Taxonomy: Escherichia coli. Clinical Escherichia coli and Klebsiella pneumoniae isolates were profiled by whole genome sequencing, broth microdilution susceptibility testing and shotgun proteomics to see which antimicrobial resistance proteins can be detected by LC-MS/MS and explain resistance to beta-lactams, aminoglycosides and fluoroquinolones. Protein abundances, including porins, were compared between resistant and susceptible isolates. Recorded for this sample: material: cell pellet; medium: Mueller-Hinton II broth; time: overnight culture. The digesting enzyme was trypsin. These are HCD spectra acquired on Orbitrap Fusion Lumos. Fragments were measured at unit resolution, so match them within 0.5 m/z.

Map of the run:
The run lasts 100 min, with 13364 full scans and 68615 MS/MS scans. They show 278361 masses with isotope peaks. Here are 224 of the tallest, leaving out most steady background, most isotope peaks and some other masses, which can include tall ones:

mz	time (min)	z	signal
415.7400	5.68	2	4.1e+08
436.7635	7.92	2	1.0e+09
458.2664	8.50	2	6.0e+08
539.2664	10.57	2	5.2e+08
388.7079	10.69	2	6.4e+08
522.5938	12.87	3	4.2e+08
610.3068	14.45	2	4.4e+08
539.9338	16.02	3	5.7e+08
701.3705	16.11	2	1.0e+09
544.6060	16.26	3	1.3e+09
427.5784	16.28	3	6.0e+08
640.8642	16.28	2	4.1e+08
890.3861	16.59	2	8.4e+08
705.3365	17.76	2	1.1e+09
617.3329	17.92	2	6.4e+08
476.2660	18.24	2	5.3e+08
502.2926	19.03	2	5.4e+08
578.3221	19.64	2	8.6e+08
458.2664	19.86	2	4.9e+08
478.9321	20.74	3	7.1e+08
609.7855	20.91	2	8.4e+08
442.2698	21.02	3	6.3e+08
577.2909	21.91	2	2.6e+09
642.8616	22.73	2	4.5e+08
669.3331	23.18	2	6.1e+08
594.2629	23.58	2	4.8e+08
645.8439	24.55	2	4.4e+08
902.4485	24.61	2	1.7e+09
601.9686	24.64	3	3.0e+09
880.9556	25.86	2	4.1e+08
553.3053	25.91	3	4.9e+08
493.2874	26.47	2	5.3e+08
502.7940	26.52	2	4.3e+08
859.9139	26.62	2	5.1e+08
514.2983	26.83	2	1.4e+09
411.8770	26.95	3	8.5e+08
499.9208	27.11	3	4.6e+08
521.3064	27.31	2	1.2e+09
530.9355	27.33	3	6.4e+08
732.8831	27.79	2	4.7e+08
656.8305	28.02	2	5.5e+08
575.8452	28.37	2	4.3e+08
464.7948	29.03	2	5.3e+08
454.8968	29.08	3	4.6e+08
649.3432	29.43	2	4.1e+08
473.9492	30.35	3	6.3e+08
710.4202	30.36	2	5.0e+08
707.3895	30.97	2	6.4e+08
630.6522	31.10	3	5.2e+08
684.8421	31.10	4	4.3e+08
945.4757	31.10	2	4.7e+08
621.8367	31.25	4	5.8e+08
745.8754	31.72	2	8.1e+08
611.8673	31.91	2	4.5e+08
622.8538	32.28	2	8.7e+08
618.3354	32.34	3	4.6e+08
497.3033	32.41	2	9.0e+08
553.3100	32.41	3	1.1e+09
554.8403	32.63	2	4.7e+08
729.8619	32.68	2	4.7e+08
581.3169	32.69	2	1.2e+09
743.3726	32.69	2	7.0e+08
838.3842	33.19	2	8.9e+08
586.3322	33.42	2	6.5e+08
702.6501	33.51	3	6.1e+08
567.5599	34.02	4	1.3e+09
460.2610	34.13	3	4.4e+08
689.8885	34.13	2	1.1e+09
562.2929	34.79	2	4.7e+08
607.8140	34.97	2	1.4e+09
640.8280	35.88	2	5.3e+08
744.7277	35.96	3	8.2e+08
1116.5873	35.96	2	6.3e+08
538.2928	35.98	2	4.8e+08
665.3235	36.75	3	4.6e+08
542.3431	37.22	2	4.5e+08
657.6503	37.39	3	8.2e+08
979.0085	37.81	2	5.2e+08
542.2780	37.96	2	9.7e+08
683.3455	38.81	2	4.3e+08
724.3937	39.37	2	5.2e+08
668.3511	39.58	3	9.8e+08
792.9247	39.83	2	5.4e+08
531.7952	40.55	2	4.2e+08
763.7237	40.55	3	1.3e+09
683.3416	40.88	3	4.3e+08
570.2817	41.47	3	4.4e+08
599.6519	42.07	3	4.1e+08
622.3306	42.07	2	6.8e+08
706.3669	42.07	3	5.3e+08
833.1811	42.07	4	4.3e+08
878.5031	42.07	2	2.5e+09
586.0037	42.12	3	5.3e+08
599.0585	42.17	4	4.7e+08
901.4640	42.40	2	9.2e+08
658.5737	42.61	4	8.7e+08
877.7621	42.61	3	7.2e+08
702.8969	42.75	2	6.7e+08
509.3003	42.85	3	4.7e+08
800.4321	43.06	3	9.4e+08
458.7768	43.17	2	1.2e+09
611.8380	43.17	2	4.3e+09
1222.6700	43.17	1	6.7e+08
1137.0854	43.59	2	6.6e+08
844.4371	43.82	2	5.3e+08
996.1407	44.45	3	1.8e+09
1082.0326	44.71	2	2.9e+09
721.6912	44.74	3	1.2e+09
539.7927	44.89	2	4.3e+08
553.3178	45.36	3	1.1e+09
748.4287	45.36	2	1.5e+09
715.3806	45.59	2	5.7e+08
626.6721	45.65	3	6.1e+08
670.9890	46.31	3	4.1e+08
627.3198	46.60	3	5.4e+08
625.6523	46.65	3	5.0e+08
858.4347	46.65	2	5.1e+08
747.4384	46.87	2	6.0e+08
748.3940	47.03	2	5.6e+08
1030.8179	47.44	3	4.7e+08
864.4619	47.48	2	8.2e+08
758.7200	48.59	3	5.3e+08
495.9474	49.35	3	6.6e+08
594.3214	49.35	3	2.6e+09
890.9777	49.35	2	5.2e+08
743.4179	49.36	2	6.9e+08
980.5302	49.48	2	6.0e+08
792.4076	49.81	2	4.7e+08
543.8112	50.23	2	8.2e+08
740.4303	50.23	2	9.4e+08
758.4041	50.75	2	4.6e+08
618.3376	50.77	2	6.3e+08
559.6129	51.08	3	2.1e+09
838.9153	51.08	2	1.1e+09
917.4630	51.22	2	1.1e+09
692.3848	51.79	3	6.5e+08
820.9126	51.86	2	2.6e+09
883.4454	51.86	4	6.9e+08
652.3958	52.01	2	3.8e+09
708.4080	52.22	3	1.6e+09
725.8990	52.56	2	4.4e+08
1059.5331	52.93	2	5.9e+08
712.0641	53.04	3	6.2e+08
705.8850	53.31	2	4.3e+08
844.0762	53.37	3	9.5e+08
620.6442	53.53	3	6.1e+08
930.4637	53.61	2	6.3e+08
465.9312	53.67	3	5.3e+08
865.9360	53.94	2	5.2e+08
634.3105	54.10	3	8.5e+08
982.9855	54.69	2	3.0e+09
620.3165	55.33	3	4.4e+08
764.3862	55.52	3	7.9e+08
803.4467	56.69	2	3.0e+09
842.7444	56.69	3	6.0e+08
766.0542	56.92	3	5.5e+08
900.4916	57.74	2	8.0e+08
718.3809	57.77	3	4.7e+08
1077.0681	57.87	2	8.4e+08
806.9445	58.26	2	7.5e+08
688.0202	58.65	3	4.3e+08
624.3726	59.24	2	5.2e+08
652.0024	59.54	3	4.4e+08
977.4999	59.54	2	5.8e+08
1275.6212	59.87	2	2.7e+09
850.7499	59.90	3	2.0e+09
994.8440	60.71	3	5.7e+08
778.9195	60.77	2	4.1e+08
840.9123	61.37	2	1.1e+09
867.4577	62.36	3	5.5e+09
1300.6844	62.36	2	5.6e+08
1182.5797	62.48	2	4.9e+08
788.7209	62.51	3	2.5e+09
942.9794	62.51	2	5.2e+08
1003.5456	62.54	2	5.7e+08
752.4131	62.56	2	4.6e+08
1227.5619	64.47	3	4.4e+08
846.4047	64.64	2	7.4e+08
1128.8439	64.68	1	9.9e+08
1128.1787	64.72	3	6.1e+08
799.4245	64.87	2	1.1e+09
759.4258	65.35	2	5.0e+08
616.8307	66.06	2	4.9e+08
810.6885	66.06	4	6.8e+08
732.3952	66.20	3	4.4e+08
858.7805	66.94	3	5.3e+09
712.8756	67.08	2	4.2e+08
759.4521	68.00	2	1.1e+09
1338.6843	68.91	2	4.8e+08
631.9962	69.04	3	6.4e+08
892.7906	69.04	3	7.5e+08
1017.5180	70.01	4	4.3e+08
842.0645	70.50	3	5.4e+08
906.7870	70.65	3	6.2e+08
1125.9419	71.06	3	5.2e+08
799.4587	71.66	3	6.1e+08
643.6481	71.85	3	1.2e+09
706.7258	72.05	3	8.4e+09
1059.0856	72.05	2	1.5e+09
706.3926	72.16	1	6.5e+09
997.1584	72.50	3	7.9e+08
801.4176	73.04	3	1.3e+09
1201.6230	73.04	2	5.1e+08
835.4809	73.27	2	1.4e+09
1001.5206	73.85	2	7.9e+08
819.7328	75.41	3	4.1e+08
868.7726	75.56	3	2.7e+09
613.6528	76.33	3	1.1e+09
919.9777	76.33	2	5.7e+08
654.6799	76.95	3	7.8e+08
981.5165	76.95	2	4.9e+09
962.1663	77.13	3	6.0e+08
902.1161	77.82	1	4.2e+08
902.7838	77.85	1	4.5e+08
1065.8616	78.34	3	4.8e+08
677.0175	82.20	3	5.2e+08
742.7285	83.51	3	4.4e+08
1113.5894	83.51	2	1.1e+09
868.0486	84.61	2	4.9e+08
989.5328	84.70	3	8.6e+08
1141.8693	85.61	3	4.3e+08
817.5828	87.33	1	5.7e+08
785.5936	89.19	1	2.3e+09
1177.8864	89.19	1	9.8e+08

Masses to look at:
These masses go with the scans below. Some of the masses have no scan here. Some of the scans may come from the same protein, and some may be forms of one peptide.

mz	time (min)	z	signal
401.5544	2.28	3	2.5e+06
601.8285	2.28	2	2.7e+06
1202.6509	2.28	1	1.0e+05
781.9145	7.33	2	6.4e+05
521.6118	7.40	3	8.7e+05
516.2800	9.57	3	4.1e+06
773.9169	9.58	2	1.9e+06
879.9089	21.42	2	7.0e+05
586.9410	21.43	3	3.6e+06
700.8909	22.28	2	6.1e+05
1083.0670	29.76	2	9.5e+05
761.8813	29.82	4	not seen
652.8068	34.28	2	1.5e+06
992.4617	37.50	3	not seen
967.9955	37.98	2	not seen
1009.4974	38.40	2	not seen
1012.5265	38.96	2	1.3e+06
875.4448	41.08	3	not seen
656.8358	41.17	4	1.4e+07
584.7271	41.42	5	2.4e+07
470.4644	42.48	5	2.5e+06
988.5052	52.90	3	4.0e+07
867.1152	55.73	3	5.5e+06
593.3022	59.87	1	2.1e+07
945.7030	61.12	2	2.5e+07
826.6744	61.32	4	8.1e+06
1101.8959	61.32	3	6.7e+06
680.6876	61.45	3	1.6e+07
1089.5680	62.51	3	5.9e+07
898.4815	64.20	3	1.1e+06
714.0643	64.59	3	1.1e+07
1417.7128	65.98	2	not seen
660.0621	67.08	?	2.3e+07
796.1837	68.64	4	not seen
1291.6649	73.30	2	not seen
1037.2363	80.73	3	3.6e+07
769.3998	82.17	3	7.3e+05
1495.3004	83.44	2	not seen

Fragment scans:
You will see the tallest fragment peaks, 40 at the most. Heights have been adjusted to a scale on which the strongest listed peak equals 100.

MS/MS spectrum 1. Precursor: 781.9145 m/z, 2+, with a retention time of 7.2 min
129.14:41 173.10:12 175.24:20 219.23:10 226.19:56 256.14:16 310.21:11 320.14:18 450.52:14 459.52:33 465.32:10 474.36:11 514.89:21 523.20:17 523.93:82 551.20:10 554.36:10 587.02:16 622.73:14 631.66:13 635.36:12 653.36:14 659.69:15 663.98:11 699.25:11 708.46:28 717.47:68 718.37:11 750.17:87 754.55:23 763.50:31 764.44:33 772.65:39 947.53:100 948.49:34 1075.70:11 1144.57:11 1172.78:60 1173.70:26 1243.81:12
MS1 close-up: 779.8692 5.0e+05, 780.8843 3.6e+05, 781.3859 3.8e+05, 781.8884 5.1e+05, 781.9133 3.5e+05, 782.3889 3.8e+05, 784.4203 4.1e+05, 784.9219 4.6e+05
Annotated peaks: 173.10 = b2, 175.24 = y1, 320.14 = b3, 465.32 = y9-H2O++, 474.36 = y9++, 587.02 = y11++, 622.73 = y12++, 772.65 = prec-H2O++, 947.53 = y9, 948.49 = y9 13C, 1075.70 = y10, 1172.78 = y11, 1173.70 = y11 13C, 1243.81 = y12
Rank 1: TAM[Oxidation]APKPATTTTVTR 90%
Source protein: UPF0441 protein YgiB (ygiB, Q8XBP4)

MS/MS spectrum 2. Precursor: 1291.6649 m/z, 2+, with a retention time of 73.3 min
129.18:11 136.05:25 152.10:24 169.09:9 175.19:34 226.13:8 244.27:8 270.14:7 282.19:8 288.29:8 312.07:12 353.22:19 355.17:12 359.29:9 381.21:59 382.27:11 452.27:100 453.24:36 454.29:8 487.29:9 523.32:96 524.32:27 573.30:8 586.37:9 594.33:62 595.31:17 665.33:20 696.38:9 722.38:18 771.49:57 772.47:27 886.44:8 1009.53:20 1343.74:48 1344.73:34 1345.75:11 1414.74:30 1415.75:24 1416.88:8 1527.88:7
Annotated peaks: 175.19 = y1, 270.14 = y2-H2O, 282.19 = b3, 288.29 = y2, 353.22 = a4, 359.29 = y3, 381.21 = b4, 382.27 = b4 13C, 452.27 = b5, 453.24 = b5 13C, 487.29 = y4, 523.32 = b6, 524.32 = b6 13C, 586.37 = y5, 594.33 = b7, 595.31 = b7 13C, 665.33 = b8, 696.38 = y6-H2O, 722.38 = b9, 771.49 = y7, 772.47 = y7 13C, 886.44 = y8, 1343.74 = y13, 1344.73 = y13 13C, 1414.74 = y14, 1415.75 = y14 13C, 1527.88 = y15
Rank 1: [Gln->pyro-Glu]-QAVVAAAAGADFIAPSAAMDGQVQAIR 90%
Source protein: Delta-aminolevulinic acid dehydratase (hemB, P0ACB2)

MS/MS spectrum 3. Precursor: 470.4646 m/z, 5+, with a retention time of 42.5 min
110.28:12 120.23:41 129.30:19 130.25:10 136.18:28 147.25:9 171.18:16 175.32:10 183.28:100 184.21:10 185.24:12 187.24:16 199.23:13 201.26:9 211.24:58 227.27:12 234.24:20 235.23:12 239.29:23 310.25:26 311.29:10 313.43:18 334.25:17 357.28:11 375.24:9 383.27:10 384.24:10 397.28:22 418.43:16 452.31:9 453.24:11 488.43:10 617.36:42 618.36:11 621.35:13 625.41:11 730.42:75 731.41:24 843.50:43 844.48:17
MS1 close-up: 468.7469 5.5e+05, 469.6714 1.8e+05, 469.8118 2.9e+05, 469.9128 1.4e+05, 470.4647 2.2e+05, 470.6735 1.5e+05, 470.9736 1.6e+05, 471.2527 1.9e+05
Annotated peaks: 110.28 = imm H, 136.18 = imm Y, 175.32 = y1, 185.24 = b2, 313.43 = y5++, 357.28 = y3-H2O, 375.24 = y3, 418.43 = y7++, 488.43 = y4, 625.41 = y5, 843.50 = b7, 844.48 = b7 13C
Rank 1: LAEKYHTQLLGQMPLHISLR 90%
Source protein: Iron-sulfur cluster carrier protein (mrp, P0AF08)

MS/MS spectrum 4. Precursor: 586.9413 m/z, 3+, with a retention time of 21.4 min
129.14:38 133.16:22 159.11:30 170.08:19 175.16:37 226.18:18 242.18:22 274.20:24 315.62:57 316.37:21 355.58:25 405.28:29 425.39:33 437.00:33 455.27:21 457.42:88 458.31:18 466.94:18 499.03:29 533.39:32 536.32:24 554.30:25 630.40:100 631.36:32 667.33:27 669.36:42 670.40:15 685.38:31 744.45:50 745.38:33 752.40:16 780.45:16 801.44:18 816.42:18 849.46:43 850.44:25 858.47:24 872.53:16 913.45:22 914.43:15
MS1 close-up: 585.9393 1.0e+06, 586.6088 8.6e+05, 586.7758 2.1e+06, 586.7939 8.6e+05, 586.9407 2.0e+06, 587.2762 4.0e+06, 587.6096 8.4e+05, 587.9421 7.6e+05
Annotated peaks: 175.16 = y1, 274.20 = y2, 405.28 = y3, 455.27 = b4, 533.39 = y4, 536.32 = b5-H2O, 554.30 = b5, 630.40 = y5, 631.36 = y5 13C, 667.33 = b6-H2O, 685.38 = b6, 744.45 = y6, 780.45 = b7-H2O, 801.44 = y7
Rank 1: ETSHVMLC[Carbamidomethyl]GNPQMVR 99%
Source protein: Flavodoxin/ferredoxin--NADP reductase (fpr, P28861)

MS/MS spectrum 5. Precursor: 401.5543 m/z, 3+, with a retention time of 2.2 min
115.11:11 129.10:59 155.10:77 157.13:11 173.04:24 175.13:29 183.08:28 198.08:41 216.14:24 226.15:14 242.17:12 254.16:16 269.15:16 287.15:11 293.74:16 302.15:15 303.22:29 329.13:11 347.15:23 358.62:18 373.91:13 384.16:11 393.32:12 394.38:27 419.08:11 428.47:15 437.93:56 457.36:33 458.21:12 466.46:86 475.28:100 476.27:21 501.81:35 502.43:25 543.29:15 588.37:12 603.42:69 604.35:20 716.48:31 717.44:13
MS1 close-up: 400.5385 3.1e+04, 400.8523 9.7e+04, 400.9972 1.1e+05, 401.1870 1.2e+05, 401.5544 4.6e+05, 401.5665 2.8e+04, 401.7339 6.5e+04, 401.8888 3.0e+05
Annotated peaks: 129.10 = y1-H2O, 173.04 = a2, 183.08 = b2-H2O, 254.16 = b3-H2O, 303.22 = y2, 329.13 = b4, 358.62 = y6++ or y11+++, 393.32 = b9++, 394.38 = y7++, 437.93 = y8++, 466.46 = y9++, 475.28 = y4, 476.27 = y4 13C, 501.81 = y10++, 603.42 = y5, 604.35 = y5 13C, 716.48 = y6, 717.44 = y6 13C
Rank 1: EAAGSALKGDRK 99%
Source protein: Delta-aminolevulinic acid dehydratase (hemB, P0ACB2)

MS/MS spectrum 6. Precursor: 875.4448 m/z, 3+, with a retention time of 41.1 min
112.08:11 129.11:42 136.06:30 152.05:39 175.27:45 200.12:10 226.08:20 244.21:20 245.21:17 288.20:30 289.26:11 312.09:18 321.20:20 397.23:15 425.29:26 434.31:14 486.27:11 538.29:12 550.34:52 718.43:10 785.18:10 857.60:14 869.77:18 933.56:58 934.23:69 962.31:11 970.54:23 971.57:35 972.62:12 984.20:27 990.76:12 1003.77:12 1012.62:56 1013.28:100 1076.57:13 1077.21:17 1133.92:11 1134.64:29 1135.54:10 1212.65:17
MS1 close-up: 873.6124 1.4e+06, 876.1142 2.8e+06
Annotated peaks: 136.06 = imm Y, 175.27 = y1, 434.31 = y3-NH3, 486.27 = y12+++, 718.43 = y19+++, 785.18 = y13++, 869.77 = prec-H2O+++, 933.56 = y16++, 984.20 = y17++, 1003.77 = y18-H2O++, 1012.62 = y18++, 1076.57 = y19++, 1212.65 = y10
Rank 1: EDLDKGTPTVISRPESEFTAIYR 99%
Source protein: Iron-sulfur cluster carrier protein (mrp, P0AF08)

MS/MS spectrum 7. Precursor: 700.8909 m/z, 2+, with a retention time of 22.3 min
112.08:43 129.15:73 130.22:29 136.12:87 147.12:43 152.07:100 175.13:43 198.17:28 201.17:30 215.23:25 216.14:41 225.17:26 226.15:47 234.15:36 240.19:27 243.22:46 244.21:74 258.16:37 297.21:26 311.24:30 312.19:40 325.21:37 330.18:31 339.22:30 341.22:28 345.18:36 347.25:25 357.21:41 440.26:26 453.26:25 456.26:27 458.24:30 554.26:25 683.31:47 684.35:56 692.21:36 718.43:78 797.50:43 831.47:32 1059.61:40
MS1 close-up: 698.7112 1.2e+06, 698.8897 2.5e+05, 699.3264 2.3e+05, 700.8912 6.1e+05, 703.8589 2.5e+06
Annotated peaks: 129.15 = y1-H2O, 147.12 = y1, 215.23 = a2, 225.17 = b2-H2O, 226.15 = b2-NH3, 234.15 = y2, 243.22 = b2, 325.21 = b3-NH3, 347.25 = y3, 453.26 = b4-H2O, 692.21 = prec-H2O++, 1059.61 = y9
Rank 1: QNVELNKLDLSK 90%
Source protein: Ribosomal RNA large subunit methyltransferase I (rlmI, Q8XD85)

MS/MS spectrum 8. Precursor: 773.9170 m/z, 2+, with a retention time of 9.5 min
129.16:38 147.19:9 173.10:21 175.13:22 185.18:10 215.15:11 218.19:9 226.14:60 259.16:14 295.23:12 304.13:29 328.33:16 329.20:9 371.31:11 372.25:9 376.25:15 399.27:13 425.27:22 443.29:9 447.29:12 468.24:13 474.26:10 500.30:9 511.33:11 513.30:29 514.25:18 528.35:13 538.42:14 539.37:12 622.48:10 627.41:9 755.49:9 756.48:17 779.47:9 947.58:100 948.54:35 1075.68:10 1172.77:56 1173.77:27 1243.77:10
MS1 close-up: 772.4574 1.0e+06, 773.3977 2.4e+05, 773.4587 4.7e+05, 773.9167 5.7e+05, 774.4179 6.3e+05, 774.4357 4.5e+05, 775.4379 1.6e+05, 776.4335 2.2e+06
Against scan 1, this peptide measures about 15.99 Da lighter. Recurring here: that scan's b2, y1, y9, y9++, y10, y11, y12 and y12++. Shifted by that mass: scan 1's b3 to 304.13.
Annotated peaks: 173.10 = b2, 175.13 = y1, 259.16 = y2-NH3, 304.13 = b3, 474.26 = y9++, 538.42 = y10++, 622.48 = y12++, 779.47 = y7, 947.58 = y9, 948.54 = y9 13C, 1075.68 = y10, 1172.77 = y11, 1173.77 = y11 13C, 1243.77 = y12
Rank 1: TAMAPKPATTTTVTR 99%
Source protein: UPF0441 protein YgiB (ygiB, Q8XBP4)

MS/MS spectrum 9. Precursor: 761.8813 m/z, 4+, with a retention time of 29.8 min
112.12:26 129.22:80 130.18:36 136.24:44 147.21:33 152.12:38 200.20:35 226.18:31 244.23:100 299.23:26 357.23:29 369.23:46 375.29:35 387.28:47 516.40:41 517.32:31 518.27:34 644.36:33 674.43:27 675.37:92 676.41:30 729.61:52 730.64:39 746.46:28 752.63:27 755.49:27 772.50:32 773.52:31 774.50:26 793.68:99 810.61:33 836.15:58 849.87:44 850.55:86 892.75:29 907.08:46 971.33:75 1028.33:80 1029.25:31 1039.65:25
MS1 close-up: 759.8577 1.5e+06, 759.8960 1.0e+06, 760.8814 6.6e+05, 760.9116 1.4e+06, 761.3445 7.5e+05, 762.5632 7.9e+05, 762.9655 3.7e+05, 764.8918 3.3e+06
Annotated peaks: 136.24 = imm Y, 369.23 = y3-H2O, 387.28 = y3, 516.40 = y4, 675.37 = b6, 676.41 = b6 13C, 746.46 = a7, 793.68 = y14++, 810.61 = b22+++, 1039.65 = y9-NH3
Rank 1: QQSFPSVVMNPQDAHSAYIRGDVELVR as its M+1 isotope 40% or QQSFPSVVMN[Deamidated]PQDAHSAYIRGDVELVR 10%
The 1 Da shift has two readings: isotope or deamidation.
Source protein: Constitutive ornithine decarboxylase (speC, P21169), if the peptide is right

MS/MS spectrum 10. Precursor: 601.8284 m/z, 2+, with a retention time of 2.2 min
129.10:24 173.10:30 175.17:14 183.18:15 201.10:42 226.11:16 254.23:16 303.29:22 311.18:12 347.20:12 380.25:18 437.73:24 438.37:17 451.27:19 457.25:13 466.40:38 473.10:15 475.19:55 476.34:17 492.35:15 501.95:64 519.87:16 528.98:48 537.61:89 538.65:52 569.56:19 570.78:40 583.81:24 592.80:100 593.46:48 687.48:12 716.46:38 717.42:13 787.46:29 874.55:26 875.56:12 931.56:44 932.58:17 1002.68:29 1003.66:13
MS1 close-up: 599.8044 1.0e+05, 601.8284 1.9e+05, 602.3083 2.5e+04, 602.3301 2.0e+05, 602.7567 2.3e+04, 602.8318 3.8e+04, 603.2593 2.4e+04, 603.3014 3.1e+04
The same neutral mass as scan 5, at another charge and at about the same time. Shared peaks include scan 5's y2, y4, y6, y8++, y9++ and y10++.
Annotated peaks: 129.10 = y1-H2O, 173.10 = a2, 183.18 = b2-H2O, 201.10 = b2, 254.23 = b3-H2O, 303.29 = y2, 311.18 = b4-H2O, 437.73 = y8++, 457.25 = y4-H2O or y9-H2O++, 466.40 = y9++, 475.19 = y4, 476.34 = y4 13C, 501.95 = y10++, 528.98 = b11++, 537.61 = y11++, 592.80 = prec-H2O++, 716.46 = y6, 717.42 = y6 13C, 787.46 = y7, 874.55 = y8, 875.56 = y8 13C, 931.56 = y9, 932.58 = y9 13C, 1002.68 = y10, 1003.66 = y10 13C
Rank 1: EAAGSALKGDRK 99%
Source protein: Delta-aminolevulinic acid dehydratase (hemB, P0ACB2)

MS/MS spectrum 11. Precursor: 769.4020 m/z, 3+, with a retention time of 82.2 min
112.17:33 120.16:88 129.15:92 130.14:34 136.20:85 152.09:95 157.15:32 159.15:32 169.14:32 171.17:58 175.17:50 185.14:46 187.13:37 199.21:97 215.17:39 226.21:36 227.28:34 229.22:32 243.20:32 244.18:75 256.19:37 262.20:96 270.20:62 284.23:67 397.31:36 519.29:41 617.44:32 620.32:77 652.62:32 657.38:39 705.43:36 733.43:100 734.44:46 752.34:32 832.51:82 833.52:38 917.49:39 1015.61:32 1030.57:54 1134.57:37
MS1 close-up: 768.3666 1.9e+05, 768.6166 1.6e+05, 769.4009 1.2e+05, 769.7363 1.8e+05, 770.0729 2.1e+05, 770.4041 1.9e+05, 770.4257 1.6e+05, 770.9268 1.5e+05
Annotated peaks: 120.16 = imm F, 157.15 = y1-H2O, 171.17 = a2, 175.17 = y1, 199.21 = b2, 262.20 = y2, 270.20 = b3, 519.29 = y5, 617.44 = b12++, 620.32 = y6, 733.43 = y7, 734.44 = y7 13C, 832.51 = y8, 833.52 = y8 13C, 1134.57 = b11
Rank 1: VVALGDTDFTDVAAVVITAADSR 90%
Source protein: Constitutive ornithine decarboxylase (speC, P21169)

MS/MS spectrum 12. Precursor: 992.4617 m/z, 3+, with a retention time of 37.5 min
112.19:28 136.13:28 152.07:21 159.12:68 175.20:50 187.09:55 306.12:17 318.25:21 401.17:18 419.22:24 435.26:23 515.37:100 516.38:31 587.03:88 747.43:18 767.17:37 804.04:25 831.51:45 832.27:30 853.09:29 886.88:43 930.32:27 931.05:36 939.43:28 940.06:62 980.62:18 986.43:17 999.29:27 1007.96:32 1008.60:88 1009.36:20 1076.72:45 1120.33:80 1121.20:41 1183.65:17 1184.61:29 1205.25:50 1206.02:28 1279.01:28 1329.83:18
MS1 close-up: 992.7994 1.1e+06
Annotated peaks: 159.12 = imm W, 175.20 = y1, 187.09 = b2, 318.25 = b3, 401.17 = b4-H2O, 419.22 = b4, 515.37 = y5, 516.38 = y5 13C, 587.03 = y10++, 747.43 = y20+++, 767.17 = y14++, 804.04 = y22+++, 831.51 = y15++, 853.09 = y23+++, 886.88 = y24+++, 930.32 = y25+++ or y17-H2O++, 939.43 = y17++, 986.43 = prec-H2O+++, 999.29 = y18-H2O++ or y18-NH3++, 1007.96 = y18++, 1076.72 = y19++, 1120.33 = y20++, 1205.25 = y22++, 1279.01 = y23++
Rank 1: SVMTFGISHHTDETGSDAWREDGLVAR as its M+1 isotope 80%
Source protein: Delta-aminolevulinic acid dehydratase (hemB, P0ACB2), if the peptide is right

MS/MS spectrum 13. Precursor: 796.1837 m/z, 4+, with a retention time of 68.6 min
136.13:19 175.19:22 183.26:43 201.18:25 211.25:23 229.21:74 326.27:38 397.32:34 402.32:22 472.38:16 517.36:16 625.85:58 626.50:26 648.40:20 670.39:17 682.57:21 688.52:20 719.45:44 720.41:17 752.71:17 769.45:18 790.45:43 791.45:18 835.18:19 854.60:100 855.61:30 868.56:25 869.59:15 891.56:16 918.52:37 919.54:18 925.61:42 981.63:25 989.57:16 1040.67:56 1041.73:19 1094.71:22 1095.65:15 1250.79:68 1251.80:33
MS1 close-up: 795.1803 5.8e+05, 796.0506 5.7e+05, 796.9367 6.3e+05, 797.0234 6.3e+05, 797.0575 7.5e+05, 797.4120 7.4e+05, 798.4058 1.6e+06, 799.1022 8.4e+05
Annotated peaks: 175.19 = y1, 326.27 = b3-NH3, 402.32 = y3, 517.36 = y4, 648.40 = y5, 670.39 = b6, 719.45 = y6, 720.41 = y6 13C, 769.45 = b7, 790.45 = y7, 791.45 = y7 13C, 835.18 = b15++, 868.56 = b8, 869.59 = b8 13C, 891.56 = b16++, 918.52 = y8, 919.54 = y8 13C, 981.63 = b9, 989.57 = y9, 1094.71 = b10, 1095.65 = b10 13C
Rank 1: VSRDPDVVLLADKLFLPGVGTAQAAMDQVR 99%
Source protein: Imidazole glycerol phosphate synthase subunit HisH (hisH, P58237)

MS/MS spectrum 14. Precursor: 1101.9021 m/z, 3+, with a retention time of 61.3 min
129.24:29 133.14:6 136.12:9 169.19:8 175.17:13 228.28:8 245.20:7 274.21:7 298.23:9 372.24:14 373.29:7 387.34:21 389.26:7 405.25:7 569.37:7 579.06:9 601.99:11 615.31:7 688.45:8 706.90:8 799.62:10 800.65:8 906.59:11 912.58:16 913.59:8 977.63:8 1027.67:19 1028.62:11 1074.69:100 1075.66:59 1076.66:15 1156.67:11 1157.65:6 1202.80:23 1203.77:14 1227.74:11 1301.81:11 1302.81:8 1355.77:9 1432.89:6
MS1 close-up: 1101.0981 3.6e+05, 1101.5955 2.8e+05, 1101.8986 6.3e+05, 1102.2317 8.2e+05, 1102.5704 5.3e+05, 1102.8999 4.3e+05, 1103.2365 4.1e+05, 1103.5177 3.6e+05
Annotated peaks: 136.12 = imm Y, 175.17 = y1, 274.21 = y2, 387.34 = y3, 569.37 = y15+++, 579.06 = b10++, 601.99 = y11++ or y16-H2O+++, 706.90 = b13++, 799.62 = b7, 906.59 = y8, 912.58 = b8, 913.59 = b8 13C, 977.63 = y9, 1027.67 = b9, 1028.62 = b9 13C, 1074.69 = y10, 1075.66 = y10 13C, 1156.67 = b10, 1157.65 = b10 13C, 1202.80 = y11, 1203.77 = y11 13C, 1227.74 = b11, 1301.81 = y12, 1302.81 = y12 13C, 1355.77 = b12, 1432.89 = y13
Rank 1: EAIRESLLDEAQGADC[Carbamidomethyl]LMVKPAGAYLDIVR 90%
Source protein: Delta-aminolevulinic acid dehydratase (hemB, P0ACB2)

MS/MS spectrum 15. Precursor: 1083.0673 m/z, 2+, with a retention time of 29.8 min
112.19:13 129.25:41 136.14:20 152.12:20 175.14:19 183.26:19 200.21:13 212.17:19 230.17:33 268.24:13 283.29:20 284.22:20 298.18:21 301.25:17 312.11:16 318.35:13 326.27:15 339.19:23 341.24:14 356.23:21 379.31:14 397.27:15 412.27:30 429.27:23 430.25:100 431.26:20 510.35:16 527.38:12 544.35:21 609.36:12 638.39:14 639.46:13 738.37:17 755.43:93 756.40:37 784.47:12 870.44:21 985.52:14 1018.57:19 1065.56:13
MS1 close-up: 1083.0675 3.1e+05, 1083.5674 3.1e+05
Annotated peaks: 129.25 = y1-H2O, 212.17 = b2-H2O, 230.17 = b2, 283.29 = b3-H2O, 301.25 = b3, 412.27 = b4-NH3 or y4-H2O, 429.27 = b4, 430.25 = y4, 431.26 = y4 13C, 527.38 = y5-NH3, 544.35 = y5, 639.46 = b6, 738.37 = y7-NH3, 755.43 = y7, 756.40 = y7 13C, 870.44 = y8, 985.52 = y9
Rank 1: TKAQPISVIQIDDPNNPGEK as its M+1 isotope 90%
Source protein: a variant or close relative of Uncharacterized protein YebY (yebY, P64506)

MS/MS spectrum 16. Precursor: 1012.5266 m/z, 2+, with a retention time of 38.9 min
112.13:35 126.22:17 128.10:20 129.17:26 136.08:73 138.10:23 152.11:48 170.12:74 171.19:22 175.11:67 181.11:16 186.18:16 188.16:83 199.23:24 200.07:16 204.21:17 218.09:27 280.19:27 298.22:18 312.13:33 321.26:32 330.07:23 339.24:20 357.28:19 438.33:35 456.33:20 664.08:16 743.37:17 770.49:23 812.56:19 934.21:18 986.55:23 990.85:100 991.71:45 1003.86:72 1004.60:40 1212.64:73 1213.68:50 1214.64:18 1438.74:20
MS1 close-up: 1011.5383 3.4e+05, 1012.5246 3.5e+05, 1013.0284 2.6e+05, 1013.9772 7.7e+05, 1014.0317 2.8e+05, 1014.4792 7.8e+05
Annotated peaks: 136.08 = imm Y, 175.11 = y1, 339.24 = b4-H2O, 357.28 = b4, 438.33 = b5-H2O, 456.33 = b5, 770.49 = y6, 812.56 = b8, 986.55 = y8, 1003.86 = prec-H2O++, 1212.64 = y10, 1213.68 = y10 13C, 1438.74 = y12-NH3
Rank 1: GTPTVISRPESEFTAIYR 90%
Source protein: Iron-sulfur cluster carrier protein (mrp, P0AF08)

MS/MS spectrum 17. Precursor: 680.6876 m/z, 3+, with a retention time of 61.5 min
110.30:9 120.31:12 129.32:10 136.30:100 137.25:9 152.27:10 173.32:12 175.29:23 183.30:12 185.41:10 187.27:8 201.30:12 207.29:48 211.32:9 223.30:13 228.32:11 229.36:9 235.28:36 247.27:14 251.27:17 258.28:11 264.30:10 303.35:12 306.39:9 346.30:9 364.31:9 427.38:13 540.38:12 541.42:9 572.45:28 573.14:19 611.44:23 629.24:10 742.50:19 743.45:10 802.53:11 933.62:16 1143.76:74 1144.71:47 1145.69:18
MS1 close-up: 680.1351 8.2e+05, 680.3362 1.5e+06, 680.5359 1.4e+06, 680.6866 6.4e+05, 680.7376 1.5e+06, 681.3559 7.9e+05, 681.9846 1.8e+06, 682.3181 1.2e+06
Annotated peaks: 136.30 = imm Y, 152.27 = y2++, 175.29 = y1, 207.29 = a2, 211.32 = b4++, 235.28 = b2, 303.35 = y2, 306.39 = b3, 572.45 = y9++, 629.24 = y10++, 802.53 = y6, 933.62 = y7, 1143.76 = y9, 1144.71 = y9 13C
Rank 1: YAADLSYLPLMQELEKR 99%
Source protein: Flavodoxin/ferredoxin--NADP reductase (fpr, P28861)

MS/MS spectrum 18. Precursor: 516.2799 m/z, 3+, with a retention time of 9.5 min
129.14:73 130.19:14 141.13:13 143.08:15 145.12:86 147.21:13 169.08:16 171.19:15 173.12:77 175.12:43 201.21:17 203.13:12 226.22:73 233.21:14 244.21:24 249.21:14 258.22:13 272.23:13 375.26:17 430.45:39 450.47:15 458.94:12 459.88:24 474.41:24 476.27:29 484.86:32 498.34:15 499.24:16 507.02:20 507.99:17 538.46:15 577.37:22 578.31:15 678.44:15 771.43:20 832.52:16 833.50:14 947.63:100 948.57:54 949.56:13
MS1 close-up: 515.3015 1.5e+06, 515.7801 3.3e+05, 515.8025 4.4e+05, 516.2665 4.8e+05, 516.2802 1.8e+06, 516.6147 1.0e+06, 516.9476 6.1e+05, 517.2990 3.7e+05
Same neutral mass as scan 8, in a different charge state and at about the same time. Shared peaks include that scan's b2, y1, y9, y9++ and y10++.
Annotated peaks: 145.12 = a2, 173.12 = b2, 175.12 = y1, 258.22 = y2-H2O, 375.26 = y3, 474.41 = y9++, 476.27 = y4, 538.46 = y10++, 577.37 = y5, 678.44 = y6, 832.52 = y8-H2O, 947.63 = y9, 948.57 = y9 13C
Rank 1: TAMAPKPATTTTVTR 99%
Source protein: UPF0441 protein YgiB (ygiB, Q8XBP4)

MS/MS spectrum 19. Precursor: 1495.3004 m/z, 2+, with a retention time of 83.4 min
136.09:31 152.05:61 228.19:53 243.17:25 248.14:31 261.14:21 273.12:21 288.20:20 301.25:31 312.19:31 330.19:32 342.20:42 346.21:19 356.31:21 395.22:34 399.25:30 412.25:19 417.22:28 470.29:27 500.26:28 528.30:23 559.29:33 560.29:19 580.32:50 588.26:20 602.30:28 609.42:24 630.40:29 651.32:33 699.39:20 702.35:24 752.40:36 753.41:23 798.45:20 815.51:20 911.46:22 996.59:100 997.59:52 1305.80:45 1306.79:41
Annotated peaks: 228.19 = b2, 248.14 = y2, 342.20 = b3, 395.22 = y3, 500.26 = a4, 528.30 = b4, 580.32 = y5, 651.32 = y6, 752.40 = y7, 815.51 = b7, 911.46 = b8-NH3, 996.59 = y9, 997.59 = y9 13C, 1305.80 = y12, 1306.79 = y12 13C
Rank 1: VQNWTDALFSLTVHAPVLPFTAGQFTK as its M+1 isotope 90%
Source protein: Flavodoxin/ferredoxin--NADP reductase (fpr, P28861)

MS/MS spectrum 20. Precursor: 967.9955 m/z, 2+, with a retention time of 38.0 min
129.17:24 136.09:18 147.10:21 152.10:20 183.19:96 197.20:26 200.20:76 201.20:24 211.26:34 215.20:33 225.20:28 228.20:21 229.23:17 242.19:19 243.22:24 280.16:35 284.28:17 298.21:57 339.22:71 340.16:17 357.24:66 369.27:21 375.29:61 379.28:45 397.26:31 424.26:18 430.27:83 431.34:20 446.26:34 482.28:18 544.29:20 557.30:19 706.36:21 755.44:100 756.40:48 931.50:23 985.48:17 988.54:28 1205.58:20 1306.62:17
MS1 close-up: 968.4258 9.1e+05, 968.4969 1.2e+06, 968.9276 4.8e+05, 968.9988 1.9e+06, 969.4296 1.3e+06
Annotated peaks: 129.17 = y1-H2O, 147.10 = y1, 183.19 = b2-NH3, 200.20 = b2, 280.16 = b3-NH3, 430.27 = y4, 431.34 = y4 13C, 544.29 = y5, 755.44 = y7, 756.40 = y7 13C, 985.48 = y9
Rank 1: AQPISVIQIDDPNNPGEK 90%
Source protein: Uncharacterized protein YebY (yebY, P64506)

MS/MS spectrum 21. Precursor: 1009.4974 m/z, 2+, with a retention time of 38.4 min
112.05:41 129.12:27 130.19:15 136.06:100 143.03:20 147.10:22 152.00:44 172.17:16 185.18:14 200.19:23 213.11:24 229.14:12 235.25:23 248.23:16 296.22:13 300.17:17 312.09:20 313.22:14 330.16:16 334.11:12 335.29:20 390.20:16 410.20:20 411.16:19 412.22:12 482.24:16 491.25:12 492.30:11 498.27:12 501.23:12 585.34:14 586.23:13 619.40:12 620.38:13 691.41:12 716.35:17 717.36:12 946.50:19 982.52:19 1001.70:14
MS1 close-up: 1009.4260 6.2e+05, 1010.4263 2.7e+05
Annotated peaks: 129.12 = y1-H2O, 136.06 = imm Y, 147.10 = y1, 172.17 = a2, 200.19 = b2, 248.23 = y2, 296.22 = b3-NH3, 313.22 = b3, 335.29 = y3, 410.20 = b4-H2O, 482.24 = b5-NH3, 498.27 = y4, 585.34 = y5, 716.35 = y6
Rank 1: QALDAAGFKDTAIMSYSTK 99%
Source protein: Delta-aminolevulinic acid dehydratase (hemB, P0ACB2)

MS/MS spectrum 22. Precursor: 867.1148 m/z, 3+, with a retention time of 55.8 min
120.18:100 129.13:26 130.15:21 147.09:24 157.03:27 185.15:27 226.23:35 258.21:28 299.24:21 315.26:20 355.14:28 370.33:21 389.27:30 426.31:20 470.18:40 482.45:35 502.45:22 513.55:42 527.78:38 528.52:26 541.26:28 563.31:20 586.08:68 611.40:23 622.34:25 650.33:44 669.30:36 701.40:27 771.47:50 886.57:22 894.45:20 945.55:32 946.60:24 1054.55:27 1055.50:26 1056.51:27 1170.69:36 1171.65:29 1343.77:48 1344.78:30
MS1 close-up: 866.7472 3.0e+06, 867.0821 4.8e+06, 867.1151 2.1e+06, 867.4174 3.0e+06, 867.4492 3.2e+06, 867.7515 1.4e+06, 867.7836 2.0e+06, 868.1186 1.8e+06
Compared with scan 2, the neutral mass is about 17.01 Da heavier. Recurring here: scan 2's y5, y7, y8 and y13. Shifted by that mass: scan 2's b3 to 299.24, b7 to 611.40.
Annotated peaks: 120.18 = imm F, 157.03 = y1-H2O, 299.24 = b3, 370.33 = a4 or b9++, 586.08 = y5, 611.40 = b7, 771.47 = y7, 886.57 = y8, 1054.55 = b12-H2O, 1343.77 = y13, 1344.78 = y13 13C
Rank 1: QAVVAAAAGADFIAPSAAMDGQVQAIR 60%
Source protein: Delta-aminolevulinic acid dehydratase (hemB, P0ACB2), if the peptide is right

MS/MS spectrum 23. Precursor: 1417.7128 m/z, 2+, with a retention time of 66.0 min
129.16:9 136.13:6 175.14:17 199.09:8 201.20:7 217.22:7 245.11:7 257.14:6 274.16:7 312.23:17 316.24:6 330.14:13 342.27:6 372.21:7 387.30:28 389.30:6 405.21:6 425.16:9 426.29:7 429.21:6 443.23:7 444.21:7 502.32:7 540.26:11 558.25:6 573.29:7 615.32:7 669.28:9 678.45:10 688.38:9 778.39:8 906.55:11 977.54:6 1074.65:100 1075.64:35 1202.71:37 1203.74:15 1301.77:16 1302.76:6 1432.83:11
Relative to scan 14, this peptide measures about 469.27 Da lighter. Shared peaks include that scan's y2, y3, y8, y9, y10, y11, y12 and y13. Moved by the same mass: scan 14's b7 to 330.14 (b3 here), b8 to 443.23 (b4 here), b9 to 558.25 (b5 here).
Annotated peaks: 136.13 = imm Y, 175.14 = y1, 199.09 = b2-H2O, 217.22 = b2, 257.14 = y2-NH3, 274.16 = y2, 312.23 = b3-H2O, 330.14 = b3, 387.30 = y3, 425.16 = b4-H2O, 443.23 = b4, 502.32 = y4, 540.26 = b5-H2O, 558.25 = b5, 615.32 = y5, 669.28 = b6-H2O, 778.39 = y6, 906.55 = y8, 977.54 = y9, 1074.65 = y10, 1075.64 = y10 13C, 1202.71 = y11, 1203.74 = y11 13C, 1301.77 = y12, 1302.76 = y12 13C, 1432.83 = y13
Rank 1: ESLLDEAQGADC[Carbamidomethyl]LMVKPAGAYLDIVR 99%
Source protein: Delta-aminolevulinic acid dehydratase (hemB, P0ACB2)

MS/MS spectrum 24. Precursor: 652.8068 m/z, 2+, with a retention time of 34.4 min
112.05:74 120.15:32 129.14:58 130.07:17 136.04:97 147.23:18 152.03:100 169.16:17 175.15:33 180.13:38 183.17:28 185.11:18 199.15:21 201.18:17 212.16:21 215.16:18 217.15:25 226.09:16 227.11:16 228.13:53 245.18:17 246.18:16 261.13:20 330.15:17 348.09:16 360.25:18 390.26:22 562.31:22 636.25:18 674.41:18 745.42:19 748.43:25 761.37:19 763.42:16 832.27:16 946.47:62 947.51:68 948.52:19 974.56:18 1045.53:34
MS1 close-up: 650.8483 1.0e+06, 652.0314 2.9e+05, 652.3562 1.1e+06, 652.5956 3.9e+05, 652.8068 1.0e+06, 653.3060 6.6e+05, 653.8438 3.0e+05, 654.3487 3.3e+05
Annotated peaks: 175.15 = y1, 228.13 = b3, 390.26 = y3, 562.31 = y5, 748.43 = y6, 946.47 = y8
Rank 1: GGLMPTWGDSQR 90%
Source protein: Translocation and assembly module subunit TamA (tamA, P0ADE5)

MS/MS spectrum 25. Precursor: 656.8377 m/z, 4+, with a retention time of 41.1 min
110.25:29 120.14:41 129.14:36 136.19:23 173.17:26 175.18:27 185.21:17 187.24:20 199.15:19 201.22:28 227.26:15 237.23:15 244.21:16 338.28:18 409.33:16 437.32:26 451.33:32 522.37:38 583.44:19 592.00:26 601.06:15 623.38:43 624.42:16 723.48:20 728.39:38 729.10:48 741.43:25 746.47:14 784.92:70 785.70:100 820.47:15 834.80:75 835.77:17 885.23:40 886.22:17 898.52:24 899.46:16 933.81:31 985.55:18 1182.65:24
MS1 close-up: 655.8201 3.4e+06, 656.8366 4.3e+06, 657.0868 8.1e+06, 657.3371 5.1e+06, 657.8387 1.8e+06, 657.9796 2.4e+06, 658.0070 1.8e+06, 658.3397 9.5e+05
Same neutral mass as scan 6, in a different charge state and at about the same time. The peaks in common include that scan's y1, y13++ and y16++.
Annotated peaks: 120.14 = imm F, 136.19 = imm Y, 175.18 = y1, 227.26 = b2-H2O, 237.23 = b4++, 338.28 = y2, 451.33 = y3, 522.37 = y4, 583.44 = b5-H2O, 623.38 = y5, 624.42 = y5 13C, 728.39 = y12++, 741.43 = b7-H2O, 746.47 = b14-H2O++, 784.92 = y13++, 834.80 = y14++, 885.23 = y15++, 933.81 = y16++
Rank 1: EDLDKGTPTVISRPESEFTAIYR 99%
Source protein: Iron-sulfur cluster carrier protein (mrp, P0AF08)

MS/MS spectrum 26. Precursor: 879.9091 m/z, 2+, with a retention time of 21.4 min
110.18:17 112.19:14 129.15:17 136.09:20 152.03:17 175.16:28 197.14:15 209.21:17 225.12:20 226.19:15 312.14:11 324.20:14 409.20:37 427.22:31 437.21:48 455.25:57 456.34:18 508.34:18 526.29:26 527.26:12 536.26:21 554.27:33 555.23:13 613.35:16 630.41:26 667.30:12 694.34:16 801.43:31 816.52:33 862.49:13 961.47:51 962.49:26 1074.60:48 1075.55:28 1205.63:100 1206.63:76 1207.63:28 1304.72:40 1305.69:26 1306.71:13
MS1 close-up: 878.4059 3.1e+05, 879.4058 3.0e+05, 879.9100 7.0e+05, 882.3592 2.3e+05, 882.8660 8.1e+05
Same neutral mass as scan 4, at another charge and at about the same time. The peaks in common include scan 4's b4, b5, y1, y5 and y7.
Annotated peaks: 110.18 = imm H, 175.16 = y1, 427.22 = a4, 437.21 = b4-H2O, 455.25 = b4, 456.34 = b4 13C, 508.34 = b9++, 526.29 = a5, 536.26 = b5-H2O, 554.27 = b5, 555.23 = b5 13C, 613.35 = y5-NH3, 630.41 = y5, 667.30 = b6-H2O, 801.43 = y7, 961.47 = y8, 962.49 = y8 13C, 1074.60 = y9, 1075.55 = y9 13C, 1205.63 = y10, 1206.63 = y10 13C, 1304.72 = y11, 1305.69 = y11 13C
Rank 1: ETSHVMLC[Carbamidomethyl]GNPQMVR 99%
Source protein: Flavodoxin/ferredoxin--NADP reductase (fpr, P28861)

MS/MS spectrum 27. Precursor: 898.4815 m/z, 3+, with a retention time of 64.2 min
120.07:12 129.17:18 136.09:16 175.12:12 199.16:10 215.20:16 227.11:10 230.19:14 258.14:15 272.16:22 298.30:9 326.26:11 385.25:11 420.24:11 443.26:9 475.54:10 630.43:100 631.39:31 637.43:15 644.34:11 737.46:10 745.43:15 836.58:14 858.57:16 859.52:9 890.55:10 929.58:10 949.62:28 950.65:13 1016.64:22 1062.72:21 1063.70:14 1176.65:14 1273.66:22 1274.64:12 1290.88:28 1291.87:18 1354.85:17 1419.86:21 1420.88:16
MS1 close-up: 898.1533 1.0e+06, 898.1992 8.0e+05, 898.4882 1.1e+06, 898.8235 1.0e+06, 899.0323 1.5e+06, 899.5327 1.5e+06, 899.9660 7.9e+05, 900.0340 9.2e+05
Annotated peaks: 175.12 = y1, 215.20 = y2-NH3, 420.24 = y4, 475.54 = b9++, 630.43 = y6, 631.39 = y6 13C, 737.46 = b7, 745.43 = y7, 836.58 = b8, 858.57 = y8, 859.52 = y8 13C, 929.58 = y9, 949.62 = b9, 950.65 = b9 13C, 1016.64 = y10, 1062.72 = b10, 1063.70 = b10 13C, 1176.65 = y11, 1273.66 = y12, 1274.64 = y12 13C, 1290.88 = b12, 1291.87 = b12 13C, 1419.86 = b13, 1420.88 = b13 13C
Rank 1: GIAIRPEVLLLDEPC[Carbamidomethyl]SALDPISTGR as its M+1 isotope 40%
Source protein: Phosphate import ATP-binding protein PstB (pstB, P0AAH2), if the peptide is right

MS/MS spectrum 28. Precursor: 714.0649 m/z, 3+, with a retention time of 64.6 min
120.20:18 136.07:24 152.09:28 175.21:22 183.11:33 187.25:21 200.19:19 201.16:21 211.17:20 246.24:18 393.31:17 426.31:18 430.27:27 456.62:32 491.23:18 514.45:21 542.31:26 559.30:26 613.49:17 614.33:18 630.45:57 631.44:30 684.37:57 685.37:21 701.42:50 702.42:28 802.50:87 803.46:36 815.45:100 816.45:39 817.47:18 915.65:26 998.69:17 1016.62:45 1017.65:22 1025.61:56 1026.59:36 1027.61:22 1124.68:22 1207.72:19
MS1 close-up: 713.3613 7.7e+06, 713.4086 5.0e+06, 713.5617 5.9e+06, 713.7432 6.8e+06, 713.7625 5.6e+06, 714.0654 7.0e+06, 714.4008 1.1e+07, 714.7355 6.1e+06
Annotated peaks: 175.21 = y1, 200.19 = b3++, 246.24 = y2, 430.27 = y4, 456.62 = b8++, 542.31 = y5-NH3, 559.30 = y5, 613.49 = b11++, 630.45 = y6, 631.44 = y6 13C, 684.37 = b6, 685.37 = b6 13C, 701.42 = y7, 702.42 = y7 13C, 802.50 = y8, 803.46 = y8 13C, 815.45 = b7, 816.45 = b7 13C, 915.65 = y9, 1016.62 = y10, 1017.65 = y10 13C, 1025.61 = b9, 1026.59 = b9 13C, 1124.68 = b10, 1207.72 = b11-H2O
Rank 1: RLEGVEMPLVTLTAAEALAR 99%
Source protein: Uncharacterized protein YhfG (yhfG, P0ADX6)

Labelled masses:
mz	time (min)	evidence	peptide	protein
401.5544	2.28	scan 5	EAAGSALKGDRK	hemB
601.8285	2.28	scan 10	EAAGSALKGDRK	hemB
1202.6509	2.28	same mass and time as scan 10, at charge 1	EAAGSALKGDRK	hemB
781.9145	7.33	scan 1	TAM[Oxidation]APKPATTTTVTR	ygiB
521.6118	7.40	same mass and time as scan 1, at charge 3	TAM[Oxidation]APKPATTTTVTR	ygiB
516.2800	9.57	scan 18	TAMAPKPATTTTVTR	ygiB
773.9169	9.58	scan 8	TAMAPKPATTTTVTR	ygiB
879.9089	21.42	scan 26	ETSHVMLC[Carbamidomethyl]GNPQMVR	fpr
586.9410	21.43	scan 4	ETSHVMLC[Carbamidomethyl]GNPQMVR	fpr
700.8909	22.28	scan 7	QNVELNKLDLSK	rlmI
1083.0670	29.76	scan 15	TKAQPISVIQIDDPNNPGEK as its M+1 isotope	a variant or close relative of yebY
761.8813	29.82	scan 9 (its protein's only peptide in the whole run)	QQSFPSVVMNPQDAHSAYIRGDVELVR as its M+1 isotope (only a guess)	speC, if the peptide is right (rests on one peptide)
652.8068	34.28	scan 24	GGLMPTWGDSQR	tamA
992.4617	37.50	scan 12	SVMTFGISHHTDETGSDAWREDGLVAR as its M+1 isotope (uncertain)	hemB, if the peptide is right
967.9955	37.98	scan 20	AQPISVIQIDDPNNPGEK	yebY
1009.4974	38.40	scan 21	QALDAAGFKDTAIMSYSTK	hemB
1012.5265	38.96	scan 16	GTPTVISRPESEFTAIYR	mrp
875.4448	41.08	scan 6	EDLDKGTPTVISRPESEFTAIYR	mrp
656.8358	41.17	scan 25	EDLDKGTPTVISRPESEFTAIYR	mrp
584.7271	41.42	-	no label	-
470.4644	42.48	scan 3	LAEKYHTQLLGQMPLHISLR	mrp
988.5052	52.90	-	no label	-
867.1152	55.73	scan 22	QAVVAAAAGADFIAPSAAMDGQVQAIR (uncertain)	hemB, if the peptide is right
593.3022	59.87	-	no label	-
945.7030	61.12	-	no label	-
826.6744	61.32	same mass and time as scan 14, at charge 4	EAIRESLLDEAQGADC[Carbamidomethyl]LMVKPAGAYLDIVR	hemB
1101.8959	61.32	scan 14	EAIRESLLDEAQGADC[Carbamidomethyl]LMVKPAGAYLDIVR	hemB
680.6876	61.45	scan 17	YAADLSYLPLMQELEKR	fpr
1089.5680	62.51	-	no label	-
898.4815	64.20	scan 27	GIAIRPEVLLLDEPC[Carbamidomethyl]SALDPISTGR as its M+1 isotope (only a guess)	pstB, if the peptide is right
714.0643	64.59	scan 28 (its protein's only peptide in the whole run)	RLEGVEMPLVTLTAAEALAR	yhfG (rests on one peptide)
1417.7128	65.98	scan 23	ESLLDEAQGADC[Carbamidomethyl]LMVKPAGAYLDIVR	hemB
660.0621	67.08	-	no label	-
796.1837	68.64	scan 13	VSRDPDVVLLADKLFLPGVGTAQAAMDQVR	hisH
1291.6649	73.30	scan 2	[Gln->pyro-Glu]-QAVVAAAAGADFIAPSAAMDGQVQAIR	hemB
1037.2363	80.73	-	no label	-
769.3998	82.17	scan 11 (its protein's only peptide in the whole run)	VVALGDTDFTDVAAVVITAADSR	speC (rests on one peptide)
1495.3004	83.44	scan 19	VQNWTDALFSLTVHAPVLPFTAGQFTK as its M+1 isotope	fpr

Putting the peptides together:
- Scans 2, 5, 10, 14, 21 and 23: 5 peptides of Delta-aminolevulinic acid dehydratase (hemB, P0ACB2). These scans cover residues 150-195, 206-217 and 228-257 of its 324 residues. Scans 12 and 22 may belong here too.
- Scans 3, 6, 16 and 25: 3 peptides of Iron-sulfur cluster carrier protein (mrp, P0AF08). These scans cover residues 301-343 of its 369 residues.
- Scans 4, 17, 19 and 26: 3 peptides of Flavodoxin/ferredoxin--NADP reductase (fpr, P28861). These scans cover residues 12-38, 145-161 and 205-219 of its 248 residues.
- Scans 15 and 20: 2 peptides of Uncharacterized protein YebY (yebY, P64506) or of its close relatives.